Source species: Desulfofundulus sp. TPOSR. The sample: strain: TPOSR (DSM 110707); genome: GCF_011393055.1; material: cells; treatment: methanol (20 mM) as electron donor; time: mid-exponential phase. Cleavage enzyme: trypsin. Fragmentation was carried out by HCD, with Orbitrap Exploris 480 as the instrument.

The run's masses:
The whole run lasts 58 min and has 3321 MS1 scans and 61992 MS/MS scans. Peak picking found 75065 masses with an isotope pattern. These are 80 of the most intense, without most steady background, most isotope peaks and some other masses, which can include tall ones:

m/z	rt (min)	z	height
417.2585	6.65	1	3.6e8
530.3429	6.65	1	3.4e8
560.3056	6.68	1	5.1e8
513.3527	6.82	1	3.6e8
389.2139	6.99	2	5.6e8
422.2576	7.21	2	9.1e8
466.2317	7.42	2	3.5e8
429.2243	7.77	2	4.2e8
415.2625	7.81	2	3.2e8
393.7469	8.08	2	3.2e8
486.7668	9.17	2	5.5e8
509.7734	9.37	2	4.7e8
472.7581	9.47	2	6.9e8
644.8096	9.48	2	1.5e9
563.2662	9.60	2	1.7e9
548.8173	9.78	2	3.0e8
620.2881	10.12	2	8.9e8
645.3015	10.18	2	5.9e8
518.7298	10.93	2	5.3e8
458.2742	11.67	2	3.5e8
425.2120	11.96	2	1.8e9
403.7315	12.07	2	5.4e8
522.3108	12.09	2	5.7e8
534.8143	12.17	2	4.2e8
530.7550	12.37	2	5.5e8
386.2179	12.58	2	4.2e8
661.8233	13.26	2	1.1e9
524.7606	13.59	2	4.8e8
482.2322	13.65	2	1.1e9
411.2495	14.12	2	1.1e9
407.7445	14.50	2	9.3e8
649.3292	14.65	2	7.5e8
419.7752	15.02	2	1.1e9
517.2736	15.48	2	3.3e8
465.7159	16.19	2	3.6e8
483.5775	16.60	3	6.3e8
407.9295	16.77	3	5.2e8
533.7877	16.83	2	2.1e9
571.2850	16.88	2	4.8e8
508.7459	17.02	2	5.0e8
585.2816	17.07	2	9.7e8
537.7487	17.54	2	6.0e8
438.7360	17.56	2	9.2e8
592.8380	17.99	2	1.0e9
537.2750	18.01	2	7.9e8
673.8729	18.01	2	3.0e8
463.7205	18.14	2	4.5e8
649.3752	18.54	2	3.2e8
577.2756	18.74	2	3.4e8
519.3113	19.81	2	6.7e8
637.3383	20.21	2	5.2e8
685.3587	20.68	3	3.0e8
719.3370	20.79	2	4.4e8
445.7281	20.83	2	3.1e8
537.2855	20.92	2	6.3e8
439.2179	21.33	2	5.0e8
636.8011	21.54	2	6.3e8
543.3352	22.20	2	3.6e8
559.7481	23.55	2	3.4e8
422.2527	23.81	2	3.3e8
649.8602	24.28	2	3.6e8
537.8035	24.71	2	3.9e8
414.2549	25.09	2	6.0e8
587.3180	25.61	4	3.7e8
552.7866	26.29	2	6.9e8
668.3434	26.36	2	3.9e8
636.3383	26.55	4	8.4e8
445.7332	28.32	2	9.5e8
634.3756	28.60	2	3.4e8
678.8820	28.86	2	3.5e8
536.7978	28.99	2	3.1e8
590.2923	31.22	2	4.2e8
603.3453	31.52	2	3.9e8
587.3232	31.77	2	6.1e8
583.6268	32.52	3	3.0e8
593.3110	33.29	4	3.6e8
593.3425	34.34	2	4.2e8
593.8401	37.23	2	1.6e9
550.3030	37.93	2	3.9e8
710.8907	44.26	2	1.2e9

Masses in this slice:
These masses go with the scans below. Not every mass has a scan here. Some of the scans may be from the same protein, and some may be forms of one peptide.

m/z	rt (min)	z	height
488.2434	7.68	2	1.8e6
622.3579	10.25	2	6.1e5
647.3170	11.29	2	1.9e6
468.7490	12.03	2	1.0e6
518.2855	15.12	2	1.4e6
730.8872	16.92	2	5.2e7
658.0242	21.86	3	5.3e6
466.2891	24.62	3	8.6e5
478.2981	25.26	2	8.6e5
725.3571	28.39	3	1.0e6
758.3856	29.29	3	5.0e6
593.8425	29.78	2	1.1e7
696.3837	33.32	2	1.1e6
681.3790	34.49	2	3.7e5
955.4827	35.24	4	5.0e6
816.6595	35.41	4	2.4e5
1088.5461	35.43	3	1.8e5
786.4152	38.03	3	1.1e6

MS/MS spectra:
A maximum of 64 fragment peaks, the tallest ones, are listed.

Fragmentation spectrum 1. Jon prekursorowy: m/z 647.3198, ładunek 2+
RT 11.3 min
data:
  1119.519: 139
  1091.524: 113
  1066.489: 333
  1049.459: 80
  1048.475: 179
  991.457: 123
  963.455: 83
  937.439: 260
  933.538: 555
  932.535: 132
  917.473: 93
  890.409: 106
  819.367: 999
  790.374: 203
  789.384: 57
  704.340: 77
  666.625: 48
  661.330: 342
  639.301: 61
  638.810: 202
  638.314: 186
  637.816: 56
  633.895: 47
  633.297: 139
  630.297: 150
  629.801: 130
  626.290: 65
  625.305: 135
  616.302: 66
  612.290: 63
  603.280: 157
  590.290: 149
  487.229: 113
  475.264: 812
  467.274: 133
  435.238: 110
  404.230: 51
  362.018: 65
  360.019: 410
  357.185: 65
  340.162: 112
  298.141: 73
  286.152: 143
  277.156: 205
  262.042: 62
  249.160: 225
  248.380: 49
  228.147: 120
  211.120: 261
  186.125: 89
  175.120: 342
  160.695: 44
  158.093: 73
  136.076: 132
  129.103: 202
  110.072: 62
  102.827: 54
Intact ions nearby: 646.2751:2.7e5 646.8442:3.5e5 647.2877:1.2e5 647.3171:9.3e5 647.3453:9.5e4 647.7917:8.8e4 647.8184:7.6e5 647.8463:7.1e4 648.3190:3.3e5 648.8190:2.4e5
Peak labels: {"175.120": "y1 +R", "404.230": "y4 +TGA", "475.264": "y5 +A", "590.290": "y6 +D", "661.330": "y7 +A", "790.374": "y8 +E", "937.439": "y9 +F", "1066.489": "y10 +E", "228.147": "b2 +AR", "357.185": "b3 +E", "633.297": "b5 +FE", "704.340": "b6 +A", "819.367": "b7 +D", "890.409": "b8 +A", "991.457": "b9 +T", "1048.475": "b10 +G", "1119.519": "b11 +A", "158.093": "y1-NH3", "286.152": "y3-NH3", "1049.459": "y10-NH3", "603.280": "y11-NH3++", "211.120": "b2-NH3", "340.162": "b3-NH3", "487.229": "b4-NH3", "963.455": "a9", "1091.524": "a11", "638.314": "p-H2O++", "638.810": "p-NH3++"}
Leading candidate: AREFEADATGAR (confidence 0.99)

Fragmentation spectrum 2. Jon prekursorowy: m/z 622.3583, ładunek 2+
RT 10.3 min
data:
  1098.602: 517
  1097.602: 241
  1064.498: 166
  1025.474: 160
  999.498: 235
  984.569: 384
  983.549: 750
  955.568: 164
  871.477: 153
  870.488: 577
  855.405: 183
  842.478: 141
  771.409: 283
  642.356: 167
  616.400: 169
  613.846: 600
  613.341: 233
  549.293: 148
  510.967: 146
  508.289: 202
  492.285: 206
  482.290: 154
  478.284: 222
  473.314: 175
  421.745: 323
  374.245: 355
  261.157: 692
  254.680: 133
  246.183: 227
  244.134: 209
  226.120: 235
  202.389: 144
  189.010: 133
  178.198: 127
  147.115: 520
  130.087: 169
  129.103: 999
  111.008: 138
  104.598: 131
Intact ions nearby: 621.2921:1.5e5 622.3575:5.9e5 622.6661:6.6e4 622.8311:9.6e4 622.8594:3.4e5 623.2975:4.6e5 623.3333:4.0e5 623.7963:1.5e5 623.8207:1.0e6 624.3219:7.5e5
Peak labels: {"147.115": "y1 +K", "261.157": "y2 +N", "374.245": "y3 +L", "473.314": "y4 +V", "642.356": "b5", "771.409": "b6 +E", "870.488": "b7 +V", "983.549": "b8 +L", "492.285": "b8++", "1097.602": "b9 +N", "549.293": "b9++", "129.103": "y1-H2O", "130.087": "y1-NH3", "244.134": "y2-NH3", "842.478": "a7", "955.568": "a8", "613.341": "p-H2O++", "613.846": "p-NH3++"}
Leading candidate: REKVEEVLNK (confidence 0.98)

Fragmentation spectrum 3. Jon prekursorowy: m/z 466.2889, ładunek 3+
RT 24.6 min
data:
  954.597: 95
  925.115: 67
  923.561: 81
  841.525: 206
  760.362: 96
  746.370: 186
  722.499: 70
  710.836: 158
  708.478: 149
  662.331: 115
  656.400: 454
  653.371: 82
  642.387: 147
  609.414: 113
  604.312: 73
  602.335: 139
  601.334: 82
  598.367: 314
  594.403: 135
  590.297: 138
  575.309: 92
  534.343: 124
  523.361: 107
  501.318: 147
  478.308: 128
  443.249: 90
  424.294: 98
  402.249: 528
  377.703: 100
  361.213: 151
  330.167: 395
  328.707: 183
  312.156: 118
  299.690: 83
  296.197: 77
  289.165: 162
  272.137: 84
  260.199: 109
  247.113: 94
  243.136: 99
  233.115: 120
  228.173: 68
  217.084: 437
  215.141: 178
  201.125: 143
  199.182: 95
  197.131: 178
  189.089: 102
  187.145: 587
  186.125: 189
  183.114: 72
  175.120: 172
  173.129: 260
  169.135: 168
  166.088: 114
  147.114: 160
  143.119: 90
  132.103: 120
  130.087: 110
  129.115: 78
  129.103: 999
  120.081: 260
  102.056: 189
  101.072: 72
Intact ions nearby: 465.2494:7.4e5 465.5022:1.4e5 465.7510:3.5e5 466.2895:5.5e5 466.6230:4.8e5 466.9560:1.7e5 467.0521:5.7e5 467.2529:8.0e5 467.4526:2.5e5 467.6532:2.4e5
Peak labels: {"233.115": "y2 +VD", "361.213": "y3 +K", "656.400": "y6 +PVV", "328.707": "y6++", "841.525": "y8 +GK", "954.597": "y9 +L", "534.343": "y10++ +L", "642.387": "y12++ +SE", "201.125": "b2 +LS", "330.167": "b3 +E", "443.249": "b4 +L", "183.114": "b2-H2O", "312.156": "b3-H2O", "173.129": "a2", "296.197": "internal PVV", "424.294": "internal KPVV", "523.361": "internal PVVKV", "102.056": "imm(E)"}
Leading candidate: LSELLGKPVVKVD (confidence 0.99)

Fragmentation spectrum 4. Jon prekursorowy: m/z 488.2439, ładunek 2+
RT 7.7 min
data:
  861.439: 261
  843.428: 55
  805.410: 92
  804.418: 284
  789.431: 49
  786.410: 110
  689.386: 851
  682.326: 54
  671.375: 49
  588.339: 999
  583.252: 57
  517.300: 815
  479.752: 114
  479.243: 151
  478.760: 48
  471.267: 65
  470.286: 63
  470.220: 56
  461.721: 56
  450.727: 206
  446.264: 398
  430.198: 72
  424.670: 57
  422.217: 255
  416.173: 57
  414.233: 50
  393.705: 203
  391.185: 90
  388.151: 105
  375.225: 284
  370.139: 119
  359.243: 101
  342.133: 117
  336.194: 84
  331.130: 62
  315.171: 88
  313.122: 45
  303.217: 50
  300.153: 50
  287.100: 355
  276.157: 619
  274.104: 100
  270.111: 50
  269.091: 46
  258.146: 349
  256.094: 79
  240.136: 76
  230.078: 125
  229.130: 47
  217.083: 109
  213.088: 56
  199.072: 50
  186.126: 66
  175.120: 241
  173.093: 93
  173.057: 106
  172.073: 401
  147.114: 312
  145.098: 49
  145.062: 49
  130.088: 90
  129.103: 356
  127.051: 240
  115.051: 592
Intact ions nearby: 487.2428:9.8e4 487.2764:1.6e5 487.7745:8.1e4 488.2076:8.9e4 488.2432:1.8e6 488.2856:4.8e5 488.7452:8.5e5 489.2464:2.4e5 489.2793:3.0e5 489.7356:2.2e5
Peak labels: {"147.114": "y1 +K", "276.157": "y2 +E", "375.225": "y3 +V", "446.264": "y4 +A", "517.300": "y5 +A", "588.339": "y6 +A", "689.386": "y7 +T", "804.418": "y8 +D", "861.439": "y9 +G", "115.051": "b2 +GG", "172.073": "b3 +G", "287.100": "b4 +D", "388.151": "b5 +T", "129.103": "y1-H2O", "130.088": "y1-NH3", "258.146": "y2-H2O", "671.375": "y7-H2O", "336.194": "y7-H2O++", "786.410": "y8-H2O", "393.705": "y8-H2O++", "843.428": "y9-H2O", "422.217": "y9-H2O++", "450.727": "y10-H2O++", "269.091": "b4-H2O", "370.139": "b5-H2O", "583.252": "b8-H2O", "145.062": "internal GD-CO", "145.098": "internal TA-CO", "173.057": "internal GD", "173.093": "internal TA", "199.072": "internal DT-H2O", "217.083": "internal DT", "230.078": "internal GGD", "256.094": "internal GDT-H2O", "274.104": "internal GDT", "315.171": "internal TAAA"}
Leading candidate: GGGDTAAAVEK (confidence 0.99)

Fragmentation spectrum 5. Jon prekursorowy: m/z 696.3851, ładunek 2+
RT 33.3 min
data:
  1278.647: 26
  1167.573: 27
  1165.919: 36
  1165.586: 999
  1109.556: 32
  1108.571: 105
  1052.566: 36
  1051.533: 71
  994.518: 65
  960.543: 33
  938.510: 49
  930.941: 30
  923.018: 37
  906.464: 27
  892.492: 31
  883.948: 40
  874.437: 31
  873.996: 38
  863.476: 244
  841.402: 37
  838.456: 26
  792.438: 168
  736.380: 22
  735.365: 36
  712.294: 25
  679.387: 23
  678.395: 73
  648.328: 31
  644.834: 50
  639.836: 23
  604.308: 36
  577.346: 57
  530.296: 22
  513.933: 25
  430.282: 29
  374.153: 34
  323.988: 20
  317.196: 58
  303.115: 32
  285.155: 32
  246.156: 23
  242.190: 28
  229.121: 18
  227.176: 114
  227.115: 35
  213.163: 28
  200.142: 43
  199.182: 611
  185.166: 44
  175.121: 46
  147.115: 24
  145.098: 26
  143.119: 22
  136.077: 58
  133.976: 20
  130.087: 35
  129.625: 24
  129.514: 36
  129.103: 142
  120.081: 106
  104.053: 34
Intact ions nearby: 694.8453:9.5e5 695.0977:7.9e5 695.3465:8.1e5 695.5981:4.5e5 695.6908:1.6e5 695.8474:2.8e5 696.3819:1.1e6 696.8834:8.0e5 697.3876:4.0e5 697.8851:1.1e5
Peak labels: {"175.121": "y1 +R", "246.156": "y2 +A", "317.196": "y3 +A", "430.282": "y4 +L", "577.346": "y5 +F", "678.395": "y6 +T", "792.438": "y7 +N", "863.476": "y8 +A", "994.518": "y9 +M", "1051.533": "y10 +G", "1108.571": "y11 +G", "1165.586": "y12 +G", "1278.647": "y13 +I", "639.836": "y13++", "227.176": "b2 +LI", "199.182": "a2", "285.155": "internal IGGG", "303.115": "internal GGGM", "374.153": "internal GMAN", "104.053": "imm(M)", "120.081": "imm(F)"}
Leading candidate: LIGGGMANTFLAAR (confidence 0.90)

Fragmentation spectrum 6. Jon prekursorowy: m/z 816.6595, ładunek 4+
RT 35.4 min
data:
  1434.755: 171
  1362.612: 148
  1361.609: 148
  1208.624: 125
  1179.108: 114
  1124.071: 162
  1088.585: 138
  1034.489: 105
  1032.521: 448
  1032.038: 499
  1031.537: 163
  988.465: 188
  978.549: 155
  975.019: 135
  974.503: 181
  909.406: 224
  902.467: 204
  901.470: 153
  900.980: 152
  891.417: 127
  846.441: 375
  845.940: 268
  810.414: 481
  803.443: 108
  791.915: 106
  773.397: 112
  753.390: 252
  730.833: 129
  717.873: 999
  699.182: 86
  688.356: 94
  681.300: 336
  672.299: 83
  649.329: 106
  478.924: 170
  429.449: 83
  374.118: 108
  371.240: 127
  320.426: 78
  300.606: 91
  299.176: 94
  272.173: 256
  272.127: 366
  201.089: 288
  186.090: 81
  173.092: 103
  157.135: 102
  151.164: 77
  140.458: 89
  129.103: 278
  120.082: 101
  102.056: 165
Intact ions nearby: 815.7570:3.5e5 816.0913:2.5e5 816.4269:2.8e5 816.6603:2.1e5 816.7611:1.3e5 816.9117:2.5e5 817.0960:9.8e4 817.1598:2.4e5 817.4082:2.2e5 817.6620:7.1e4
Peak labels: {"272.173": "y2 +PR", "371.240": "y3 +V", "978.549": "y8", "1208.624": "y10 +TE", "1434.755": "y12 +PE", "717.873": "y12++", "478.924": "y12+++", "753.390": "y13++ +A", "810.414": "y14++ +N", "845.940": "y15++ +A", "902.467": "y16++ +L", "374.118": "b3 +EDE", "909.406": "b8", "1361.609": "b12", "681.300": "b12++", "730.833": "b13++ +V", "672.299": "b12-H2O++", "102.056": "a1", "186.090": "internal AN", "120.082": "imm(F)", "846.441": "y15++ iso1", "1362.612": "b12 iso1"}
Leading candidate: EDEVGEHLPPEEVLANAPETEGQFFKVPR (confidence 0.90)

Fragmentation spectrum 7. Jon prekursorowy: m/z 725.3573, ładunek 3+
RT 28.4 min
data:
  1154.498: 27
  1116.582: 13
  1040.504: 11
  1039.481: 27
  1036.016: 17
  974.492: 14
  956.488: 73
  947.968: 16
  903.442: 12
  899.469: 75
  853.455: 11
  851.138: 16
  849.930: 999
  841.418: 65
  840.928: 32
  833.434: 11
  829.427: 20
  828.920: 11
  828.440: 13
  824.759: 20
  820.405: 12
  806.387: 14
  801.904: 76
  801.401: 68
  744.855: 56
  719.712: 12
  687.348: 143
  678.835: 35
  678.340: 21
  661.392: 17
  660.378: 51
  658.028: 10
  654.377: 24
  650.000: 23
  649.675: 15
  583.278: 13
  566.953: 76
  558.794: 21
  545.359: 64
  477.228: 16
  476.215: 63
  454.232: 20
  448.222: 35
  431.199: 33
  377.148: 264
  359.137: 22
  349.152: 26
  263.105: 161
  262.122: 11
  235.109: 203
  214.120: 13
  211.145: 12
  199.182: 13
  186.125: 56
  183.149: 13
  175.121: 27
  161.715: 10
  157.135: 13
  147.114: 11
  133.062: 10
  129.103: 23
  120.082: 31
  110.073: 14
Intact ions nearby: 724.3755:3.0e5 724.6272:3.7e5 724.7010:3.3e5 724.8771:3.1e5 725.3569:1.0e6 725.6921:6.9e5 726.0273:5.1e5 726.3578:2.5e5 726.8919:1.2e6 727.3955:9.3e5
Peak labels: {"175.121": "y1 +R", "545.359": "y4 +TRI", "660.378": "y5 +D", "1116.582": "y10", "558.794": "y10++", "687.348": "y12++ +QE", "744.855": "y13++ +D", "801.401": "y14++ +L", "849.930": "y15++ +P", "899.469": "y16++ +V", "956.488": "y17++ +N", "263.105": "b2 +DF", "377.148": "b3 +N", "476.215": "b4 +V", "828.440": "y7-H2O", "829.427": "y7-NH3", "678.340": "y12-H2O++", "678.835": "y12-NH3++", "840.928": "y15-H2O++", "841.418": "y15-NH3++", "947.968": "y17-NH3++", "359.137": "b3-H2O", "235.109": "a2", "349.152": "a3", "448.222": "a4", "183.149": "internal PL-CO", "186.125": "internal NV-CO", "211.145": "internal PL", "214.120": "internal NV", "262.122": "internal FN", "454.232": "internal PLDQ", "583.278": "internal PLDQE", "120.082": "imm(F)", "801.904": "y14++ iso1"}
Leading candidate: DFNVPLDQEGNVADDTRIR (confidence 0.99)

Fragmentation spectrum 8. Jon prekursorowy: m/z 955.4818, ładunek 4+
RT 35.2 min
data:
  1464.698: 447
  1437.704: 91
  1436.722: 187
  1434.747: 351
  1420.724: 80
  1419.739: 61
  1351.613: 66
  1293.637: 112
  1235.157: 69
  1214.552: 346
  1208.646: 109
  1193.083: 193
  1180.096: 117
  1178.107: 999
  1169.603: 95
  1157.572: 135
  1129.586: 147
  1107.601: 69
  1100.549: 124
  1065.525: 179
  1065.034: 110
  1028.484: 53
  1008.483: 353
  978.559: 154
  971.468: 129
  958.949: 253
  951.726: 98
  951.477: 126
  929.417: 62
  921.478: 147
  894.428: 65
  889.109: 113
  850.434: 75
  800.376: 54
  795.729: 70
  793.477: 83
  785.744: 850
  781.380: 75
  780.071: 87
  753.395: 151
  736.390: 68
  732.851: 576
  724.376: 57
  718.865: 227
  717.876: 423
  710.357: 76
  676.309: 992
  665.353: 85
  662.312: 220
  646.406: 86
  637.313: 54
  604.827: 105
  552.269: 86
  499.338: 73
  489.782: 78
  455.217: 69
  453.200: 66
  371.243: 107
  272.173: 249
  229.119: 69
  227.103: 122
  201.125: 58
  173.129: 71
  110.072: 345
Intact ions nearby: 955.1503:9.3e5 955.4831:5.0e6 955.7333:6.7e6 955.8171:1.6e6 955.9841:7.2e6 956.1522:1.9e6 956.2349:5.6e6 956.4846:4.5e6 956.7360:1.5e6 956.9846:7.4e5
Relative to scan 6, this peptide measures about 555.29 Da heavier. The peaks in common include scan 6's y2, y3, y8, y10, y12, y12++ and y13++. Moved by the same mass, divided by the ion's charge: scan 6's b3 to 929.417 (b7 here), b8 to 1464.698 (b12 here), b12++ to 958.949 (b16++ here), b13++ to 1008.483 (b17++ here).
Peak labels: {"272.173": "y2 +PR", "371.243": "y3 +V", "499.338": "y4 +K", "646.406": "y5 +F", "793.477": "y6 +F", "978.559": "y8 +GQ", "489.782": "y8++", "1107.601": "y9 +E", "1208.646": "y10 +T", "604.827": "y10++", "1434.747": "y12 +PE", "717.876": "y12++", "753.395": "y13++ +A", "1129.586": "y20++", "1178.107": "y21++ +P", "785.744": "y21+++", "800.376": "b6", "929.417": "b7 +E", "1028.484": "b8 +V", "1214.552": "b10 +GE", "1351.613": "b11 +H", "676.309": "b11++", "1464.698": "b12 +L", "732.851": "b12++", "781.380": "b13++ +P", "894.428": "b15++ +PE", "958.949": "b16++ +E", "1008.483": "b17++ +V", "1065.034": "b18++ +L", "710.357": "b18+++", "1100.549": "b19++ +A", "1157.572": "b20++ +N", "1193.083": "b21++ +A", "795.729": "b21+++", "1169.603": "y21-NH3++", "201.125": "internal EV-CO", "227.103": "internal PE", "229.119": "internal EV", "453.200": "internal PPEE", "455.217": "internal PEEV", "552.269": "internal PPEEV", "665.353": "internal PPEEVL", "110.072": "imm(H)"}
Leading candidate: NVWREDEVGEHLPPEEVLANAPETEGQFFKVPR (confidence 0.99)

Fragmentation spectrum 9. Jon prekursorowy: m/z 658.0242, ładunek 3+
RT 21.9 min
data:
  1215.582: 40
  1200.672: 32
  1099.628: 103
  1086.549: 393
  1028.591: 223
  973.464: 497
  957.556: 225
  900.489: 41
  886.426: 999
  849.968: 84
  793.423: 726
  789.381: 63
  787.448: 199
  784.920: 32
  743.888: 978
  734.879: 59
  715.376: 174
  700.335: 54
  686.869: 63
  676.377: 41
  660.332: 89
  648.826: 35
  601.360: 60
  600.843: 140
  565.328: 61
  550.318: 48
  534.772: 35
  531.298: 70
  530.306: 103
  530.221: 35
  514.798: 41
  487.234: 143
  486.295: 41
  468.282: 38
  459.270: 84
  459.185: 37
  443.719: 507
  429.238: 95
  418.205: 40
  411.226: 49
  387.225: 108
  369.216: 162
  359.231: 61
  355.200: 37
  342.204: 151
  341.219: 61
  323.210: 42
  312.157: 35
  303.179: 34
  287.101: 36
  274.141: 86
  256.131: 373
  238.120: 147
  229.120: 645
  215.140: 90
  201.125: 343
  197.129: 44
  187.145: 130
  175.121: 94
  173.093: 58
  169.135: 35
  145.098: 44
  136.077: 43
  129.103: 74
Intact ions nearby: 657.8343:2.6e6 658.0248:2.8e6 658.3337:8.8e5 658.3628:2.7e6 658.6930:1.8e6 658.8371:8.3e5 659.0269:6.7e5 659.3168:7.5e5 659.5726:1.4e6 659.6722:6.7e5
Peak labels: {"175.121": "y1 +R", "303.179": "y3 +AG", "459.270": "y5 +GV", "530.306": "y6 +A", "787.448": "y8 +EK", "957.556": "y10 +AV", "1028.591": "y11 +A", "514.798": "y11++", "1099.628": "y12 +A", "550.318": "y12++", "1200.672": "y13 +T", "600.843": "y13++", "686.869": "y15++ +GD", "715.376": "y16++ +G", "743.888": "y17++ +G", "793.423": "y18++ +V", "849.968": "y19++ +I", "900.489": "y20++ +T", "173.093": "b2 +AT", "274.141": "b3 +T", "387.225": "b4 +I", "486.295": "b5 +V", "1086.549": "b13", "734.879": "y17-H2O++", "256.131": "b3-H2O", "369.216": "b4-H2O", "468.282": "b5-H2O", "145.098": "a2", "359.231": "a4", "187.145": "internal TI-CO", "197.129": "internal TI-H2O", "201.125": "internal VE-CO", "215.140": "internal TI", "229.120": "internal VE", "287.101": "internal GGGD"}
Leading candidate: ATTIVGGGDTAAAVEKAGVAGR (confidence 0.99)

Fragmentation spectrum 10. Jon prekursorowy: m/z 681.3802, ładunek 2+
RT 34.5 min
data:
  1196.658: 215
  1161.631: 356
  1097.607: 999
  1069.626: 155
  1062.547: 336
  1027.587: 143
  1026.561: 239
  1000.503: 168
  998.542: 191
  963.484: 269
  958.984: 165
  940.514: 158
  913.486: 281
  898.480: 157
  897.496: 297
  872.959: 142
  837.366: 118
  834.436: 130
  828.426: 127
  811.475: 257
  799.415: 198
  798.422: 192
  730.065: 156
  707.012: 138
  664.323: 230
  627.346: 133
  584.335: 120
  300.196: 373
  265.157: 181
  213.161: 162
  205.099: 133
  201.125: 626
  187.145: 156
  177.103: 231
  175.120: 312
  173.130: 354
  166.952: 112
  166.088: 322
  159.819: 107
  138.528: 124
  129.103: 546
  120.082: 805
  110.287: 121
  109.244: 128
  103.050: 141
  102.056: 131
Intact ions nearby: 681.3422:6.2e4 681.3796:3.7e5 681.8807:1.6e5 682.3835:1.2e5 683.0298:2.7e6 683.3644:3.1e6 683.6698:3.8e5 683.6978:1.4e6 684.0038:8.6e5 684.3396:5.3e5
Peak labels: {"166.088": "y1 +F", "265.157": "y2 +V", "963.484": "y8", "1062.547": "y9 +V", "1161.631": "y10 +V", "201.125": "b2 +SL", "300.196": "b3 +V", "913.486": "b8", "1026.561": "b9 +I", "1097.607": "b10 +A", "1196.658": "b11 +V", "173.130": "a2", "213.161": "internal LV", "102.056": "imm(E)", "120.082": "imm(F)"}
Leading candidate: SLVVNDREIAVF (confidence 0.99)

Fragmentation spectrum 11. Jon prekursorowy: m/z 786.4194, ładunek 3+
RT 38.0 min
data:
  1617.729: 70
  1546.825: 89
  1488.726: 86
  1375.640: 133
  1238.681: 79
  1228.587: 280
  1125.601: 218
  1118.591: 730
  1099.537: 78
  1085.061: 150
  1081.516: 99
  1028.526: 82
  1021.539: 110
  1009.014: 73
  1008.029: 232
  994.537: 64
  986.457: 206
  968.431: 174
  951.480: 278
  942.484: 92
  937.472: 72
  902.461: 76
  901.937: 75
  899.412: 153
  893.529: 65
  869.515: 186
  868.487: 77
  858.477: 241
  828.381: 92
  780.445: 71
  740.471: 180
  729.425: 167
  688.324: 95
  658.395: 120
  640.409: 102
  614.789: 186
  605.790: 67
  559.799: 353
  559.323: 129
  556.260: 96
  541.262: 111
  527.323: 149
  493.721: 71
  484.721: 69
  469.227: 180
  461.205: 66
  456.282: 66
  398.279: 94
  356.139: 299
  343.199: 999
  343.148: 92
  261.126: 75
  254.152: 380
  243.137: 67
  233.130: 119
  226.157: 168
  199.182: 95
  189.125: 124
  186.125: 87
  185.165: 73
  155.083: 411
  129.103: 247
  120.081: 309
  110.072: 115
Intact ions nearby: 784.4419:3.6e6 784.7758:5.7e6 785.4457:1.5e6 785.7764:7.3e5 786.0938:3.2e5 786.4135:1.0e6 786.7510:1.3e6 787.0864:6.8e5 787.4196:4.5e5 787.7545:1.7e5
Peak labels: {"189.125": "y2 +VA", "343.199": "y4 +PG", "456.282": "y5 +L", "740.471": "y8 +GKV", "869.515": "y9 +E", "356.139": "b3 +MSH", "469.227": "b4 +I", "556.260": "b5 +S", "828.381": "b9", "899.412": "b10 +A", "493.721": "b11++ +S", "1099.537": "b12 +L", "1228.587": "b13 +E", "614.789": "b13++", "1375.640": "b14 +F", "688.324": "b14++", "1488.726": "b15 +L", "901.937": "b18++ +EGK", "951.480": "b19++ +V", "1008.029": "b20++ +L", "1085.061": "b22++ +PG", "968.431": "b11-H2O", "484.721": "b11-H2O++", "1081.516": "b12-H2O", "541.262": "b12-H2O++", "605.790": "b13-H2O++", "942.484": "b19-H2O++", "1125.601": "b23-H2O++", "155.083": "internal PG", "186.125": "internal GK", "243.137": "internal LE", "254.152": "internal PGV", "398.279": "internal GKVL", "110.072": "imm(H)", "120.081": "imm(F)"}
Leading candidate: MSHISTGGGASLEFLEGKVLPGVA (confidence 0.99)

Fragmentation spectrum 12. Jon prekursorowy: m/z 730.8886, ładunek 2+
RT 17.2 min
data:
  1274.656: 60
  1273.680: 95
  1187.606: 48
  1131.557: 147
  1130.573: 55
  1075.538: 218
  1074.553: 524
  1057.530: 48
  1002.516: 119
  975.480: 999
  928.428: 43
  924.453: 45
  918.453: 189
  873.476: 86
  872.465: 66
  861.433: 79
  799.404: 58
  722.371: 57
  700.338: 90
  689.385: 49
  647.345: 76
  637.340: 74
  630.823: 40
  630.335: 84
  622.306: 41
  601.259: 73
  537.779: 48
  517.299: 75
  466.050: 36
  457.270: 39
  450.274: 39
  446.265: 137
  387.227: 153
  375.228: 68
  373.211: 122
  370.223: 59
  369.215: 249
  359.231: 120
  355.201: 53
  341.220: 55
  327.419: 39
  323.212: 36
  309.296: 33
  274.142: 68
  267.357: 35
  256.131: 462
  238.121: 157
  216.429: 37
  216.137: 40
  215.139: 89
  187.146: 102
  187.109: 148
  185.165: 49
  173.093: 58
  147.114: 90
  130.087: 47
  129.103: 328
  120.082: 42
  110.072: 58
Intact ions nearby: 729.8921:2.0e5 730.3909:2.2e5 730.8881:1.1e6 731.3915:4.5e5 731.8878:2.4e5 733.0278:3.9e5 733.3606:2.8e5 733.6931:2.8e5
Against scan 4, this peptide measures about 485.29 Da heavier. Recurring here: scan 4's y1, y3, y4, y5, y7 and y9.
Peak labels: {"147.114": "y1 +K", "375.228": "y3 +VE", "446.265": "y4 +A", "517.299": "y5 +A", "689.385": "y7 +TA", "861.433": "y9 +GD", "918.453": "y10 +G", "975.480": "y11 +G", "1074.553": "y12 +V", "537.779": "y12++", "173.093": "b2 +AT", "274.142": "b3 +T", "387.227": "b4 +I", "129.103": "y1-H2O", "130.087": "y1-NH3", "1057.530": "y12-NH3", "256.131": "b3-H2O", "369.215": "b4-H2O", "359.231": "a4", "722.371": "p-NH3++", "187.146": "internal TI-CO", "215.139": "internal TI"}
Leading candidate: ATTIVGGGDTAAAVEK (confidence 0.99)

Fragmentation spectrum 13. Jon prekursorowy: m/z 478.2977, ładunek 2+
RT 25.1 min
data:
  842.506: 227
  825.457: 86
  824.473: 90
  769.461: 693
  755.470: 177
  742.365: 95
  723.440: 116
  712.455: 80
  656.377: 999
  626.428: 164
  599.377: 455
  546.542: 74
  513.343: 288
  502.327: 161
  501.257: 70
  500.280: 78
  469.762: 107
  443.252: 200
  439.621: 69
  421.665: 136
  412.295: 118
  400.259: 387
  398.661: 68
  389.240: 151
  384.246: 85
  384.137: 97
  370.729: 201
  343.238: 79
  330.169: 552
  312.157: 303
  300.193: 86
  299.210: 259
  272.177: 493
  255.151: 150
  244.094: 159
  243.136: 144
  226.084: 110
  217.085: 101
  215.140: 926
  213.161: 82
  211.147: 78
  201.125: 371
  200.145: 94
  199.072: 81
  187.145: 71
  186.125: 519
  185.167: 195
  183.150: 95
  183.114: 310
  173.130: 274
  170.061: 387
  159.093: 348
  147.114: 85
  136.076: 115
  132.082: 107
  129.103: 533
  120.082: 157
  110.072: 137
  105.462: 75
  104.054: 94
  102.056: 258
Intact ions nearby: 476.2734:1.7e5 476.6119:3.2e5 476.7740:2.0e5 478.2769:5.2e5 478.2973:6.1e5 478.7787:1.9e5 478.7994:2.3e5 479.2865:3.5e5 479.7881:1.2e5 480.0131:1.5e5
Against scan 3, the neutral mass is about 441.26 Da lighter. Recurring here: scan 3's b2, b3 and b4. Shifted by that mass: that scan's y6 to 215.140 (y2 here), y8 to 400.259 (y4 here), y9 to 513.343 (y5 here).
Peak labels: {"215.140": "y2 +PV", "343.238": "y3 +K", "400.259": "y4 +G", "513.343": "y5 +L", "626.428": "y6 +L", "755.470": "y7 +E", "842.506": "y8 +S", "201.125": "b2 +LS", "330.169": "b3 +E", "443.252": "b4 +L", "183.114": "b2-H2O", "312.157": "b3-H2O", "723.440": "b7-H2O", "173.130": "a2", "299.210": "internal LGK", "412.295": "internal LLGK", "102.056": "imm(E)"}
Leading candidate: LSELLGKPV (confidence 0.99)

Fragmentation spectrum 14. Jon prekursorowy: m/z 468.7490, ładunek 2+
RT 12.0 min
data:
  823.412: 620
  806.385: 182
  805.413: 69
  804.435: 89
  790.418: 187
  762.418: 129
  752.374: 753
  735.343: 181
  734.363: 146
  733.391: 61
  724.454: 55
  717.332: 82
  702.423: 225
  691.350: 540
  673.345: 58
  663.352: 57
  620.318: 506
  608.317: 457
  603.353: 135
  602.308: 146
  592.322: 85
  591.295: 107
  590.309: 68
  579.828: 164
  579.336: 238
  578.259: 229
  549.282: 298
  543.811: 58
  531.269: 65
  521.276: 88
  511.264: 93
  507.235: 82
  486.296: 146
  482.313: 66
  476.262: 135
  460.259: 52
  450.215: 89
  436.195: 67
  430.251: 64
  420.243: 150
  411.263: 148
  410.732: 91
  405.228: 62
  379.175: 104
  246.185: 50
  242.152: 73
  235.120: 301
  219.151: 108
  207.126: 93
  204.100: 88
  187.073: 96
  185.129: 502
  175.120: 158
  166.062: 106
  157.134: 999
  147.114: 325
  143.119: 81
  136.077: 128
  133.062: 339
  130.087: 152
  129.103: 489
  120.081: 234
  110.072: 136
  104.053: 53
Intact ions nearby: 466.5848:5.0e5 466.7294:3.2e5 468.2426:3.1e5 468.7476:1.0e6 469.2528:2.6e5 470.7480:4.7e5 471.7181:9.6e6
Peak labels: {"133.062": "y1 +N", "204.100": "y2 +A", "511.264": "y5 +HGL", "608.317": "y6 +P", "752.374": "y8 +GS", "823.412": "y9 +A", "185.129": "b2 +LA", "242.152": "b3 +G", "620.318": "b7", "804.435": "b9 +LA", "187.073": "y2-NH3", "591.295": "y6-NH3", "734.363": "y8-H2O", "735.343": "y8-NH3", "806.385": "y9-NH3", "602.308": "b7-H2O", "157.134": "a2", "592.322": "a7", "207.126": "internal PH-CO", "235.120": "internal PH", "379.175": "internal GSPH", "405.228": "internal PHGL", "476.262": "internal PHGLA", "110.072": "imm(H)"}
Leading candidate: LAGSPHGLAN (confidence 0.90)

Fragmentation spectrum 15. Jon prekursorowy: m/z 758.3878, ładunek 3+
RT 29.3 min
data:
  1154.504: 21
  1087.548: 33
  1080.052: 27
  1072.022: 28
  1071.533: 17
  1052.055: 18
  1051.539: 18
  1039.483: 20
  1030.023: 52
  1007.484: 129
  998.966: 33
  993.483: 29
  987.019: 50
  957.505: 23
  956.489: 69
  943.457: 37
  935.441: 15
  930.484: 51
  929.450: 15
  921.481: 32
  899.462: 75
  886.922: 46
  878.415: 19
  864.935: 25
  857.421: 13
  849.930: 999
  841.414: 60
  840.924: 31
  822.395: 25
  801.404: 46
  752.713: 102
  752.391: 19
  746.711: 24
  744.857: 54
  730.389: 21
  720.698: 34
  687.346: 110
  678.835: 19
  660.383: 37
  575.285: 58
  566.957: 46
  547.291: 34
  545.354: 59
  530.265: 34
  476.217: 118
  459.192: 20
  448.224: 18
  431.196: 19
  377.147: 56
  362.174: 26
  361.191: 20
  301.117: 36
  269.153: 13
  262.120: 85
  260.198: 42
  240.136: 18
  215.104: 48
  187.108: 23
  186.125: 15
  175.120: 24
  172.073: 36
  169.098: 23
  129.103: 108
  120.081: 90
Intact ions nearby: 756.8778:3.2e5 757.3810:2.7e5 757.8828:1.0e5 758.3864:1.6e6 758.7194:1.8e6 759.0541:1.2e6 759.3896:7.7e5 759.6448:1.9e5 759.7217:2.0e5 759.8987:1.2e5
Against scan 7, the neutral mass is about 99.09 Da heavier. The peaks in common include that scan's y4, y5, y12++, y13++, y14++, y15++, y16++ and y17++.
Peak labels: {"175.120": "y1 +R", "545.354": "y4 +TRI", "660.383": "y5 +D", "687.346": "y12++", "744.857": "y13++ +D", "801.404": "y14++ +L", "849.930": "y15++ +P", "899.462": "y16++ +V", "956.489": "y17++ +N", "1030.023": "y18++ +F", "1087.548": "y19++ +D", "215.104": "b2 +VD", "362.174": "b3 +F", "476.217": "b4 +N", "575.285": "b5 +V", "678.835": "y12-NH3++", "840.924": "y15-H2O++", "841.414": "y15-NH3++", "459.192": "b4-NH3", "187.108": "a2", "448.224": "a4", "547.291": "a5", "752.713": "p-NH3+++", "172.073": "internal GN", "262.120": "internal FN", "301.117": "internal EGN", "361.191": "internal FNV", "377.147": "internal DFN", "120.081": "imm(F)"}
Leading candidate: VDFNVPLDQEGNVADDTRIR (confidence 0.90)

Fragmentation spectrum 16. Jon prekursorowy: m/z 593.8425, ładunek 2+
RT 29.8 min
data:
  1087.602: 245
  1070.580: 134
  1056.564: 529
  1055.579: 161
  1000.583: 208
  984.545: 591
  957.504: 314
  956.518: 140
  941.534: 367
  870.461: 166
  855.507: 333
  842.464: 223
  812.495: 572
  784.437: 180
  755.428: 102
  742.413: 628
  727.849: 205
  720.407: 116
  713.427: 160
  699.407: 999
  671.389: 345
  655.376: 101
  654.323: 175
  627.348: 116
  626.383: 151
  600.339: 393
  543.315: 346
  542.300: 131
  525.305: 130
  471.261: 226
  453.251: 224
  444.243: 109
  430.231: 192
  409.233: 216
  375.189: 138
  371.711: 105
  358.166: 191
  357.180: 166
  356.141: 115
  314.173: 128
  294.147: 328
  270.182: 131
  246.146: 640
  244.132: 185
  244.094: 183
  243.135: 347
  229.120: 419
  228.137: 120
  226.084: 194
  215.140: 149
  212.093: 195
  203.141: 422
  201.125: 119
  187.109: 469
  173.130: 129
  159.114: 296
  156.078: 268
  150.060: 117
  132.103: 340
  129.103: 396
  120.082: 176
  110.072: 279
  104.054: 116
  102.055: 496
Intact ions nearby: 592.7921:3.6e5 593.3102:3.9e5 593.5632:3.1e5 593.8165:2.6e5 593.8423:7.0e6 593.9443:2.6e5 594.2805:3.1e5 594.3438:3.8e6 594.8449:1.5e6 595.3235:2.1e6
Peak labels: {"132.103": "y1 +L", "246.146": "y2 +N", "375.189": "y3 +E", "1087.602": "y10", "187.109": "b2 +VS", "430.231": "b4 +DK", "543.315": "b5 +I", "600.339": "b6 +G", "699.407": "b7 +V", "812.495": "b8 +I", "941.534": "b9 +E", "1055.579": "b10 +N", "228.137": "y2-H2O", "229.120": "y2-NH3", "357.180": "y3-H2O", "358.166": "y3-NH3", "1070.580": "y10-NH3", "525.305": "b5-H2O", "159.114": "a2", "270.182": "internal IGV", "102.055": "imm(E)"}
Leading candidate: VSDKIGVIENL (confidence 0.99)

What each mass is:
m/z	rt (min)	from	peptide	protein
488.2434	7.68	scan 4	GGGDTAAAVEK	pgk
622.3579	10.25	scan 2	REKVEEVLNK	NifU-like domain-containing protein (A0A1M6IIW1)
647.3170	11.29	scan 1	AREFEADATGAR	htpX
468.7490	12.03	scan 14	LAGSPHGLAN	htpX
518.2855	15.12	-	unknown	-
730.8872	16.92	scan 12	ATTIVGGGDTAAAVEK	pgk
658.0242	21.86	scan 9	ATTIVGGGDTAAAVEKAGVAGR	pgk
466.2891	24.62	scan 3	LSELLGKPVVKVD	pgk
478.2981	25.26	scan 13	LSELLGKPV	pgk
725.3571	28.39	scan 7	DFNVPLDQEGNVADDTRIR	pgk
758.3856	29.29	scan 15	VDFNVPLDQEGNVADDTRIR	pgk
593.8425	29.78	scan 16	VSDKIGVIENL	pgk
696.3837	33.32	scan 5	LIGGGMANTFLAAR	pgk
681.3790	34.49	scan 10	SLVVNDREIAVF	Glyceraldehyde-3-phosphate dehydrogenase (A0A1M6C463)
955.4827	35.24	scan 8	NVWREDEVGEHLPPEEVLANAPETEGQFFKVPR	gatC
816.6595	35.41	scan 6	EDEVGEHLPPEEVLANAPETEGQFFKVPR	gatC
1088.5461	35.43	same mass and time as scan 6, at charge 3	EDEVGEHLPPEEVLANAPETEGQFFKVPR	gatC
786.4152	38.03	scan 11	MSHISTGGGASLEFLEGKVLPGVA	pgk

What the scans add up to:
- Scans 1 and 14: 2 peptides of Protease HtpX homolog (htpX, A0A1M6MHD0, Desulfofundulus thermosubterraneus). These scans cover residues 205-226 of its 281 residues.
- Scans 3, 4, 5, 7, 9, 11, 12, 13, 15 and 16: 10 peptides of Phosphoglycerate kinase (pgk, A0A1M6C497, Desulfofundulus thermosubterraneus). These scans cover residues 19-38, 80-92, 198-208, 216-229 and 343-388 of its 395 residues.
- Scans 6 and 8: 2 peptides of Aspartyl/glutamyl-tRNA(Asn/Gln) amidotransferase subunit C (gatC, A0A1M6IU07, Desulfofundulus thermosubterraneus). These scans cover residues 59-91 of its 93 residues.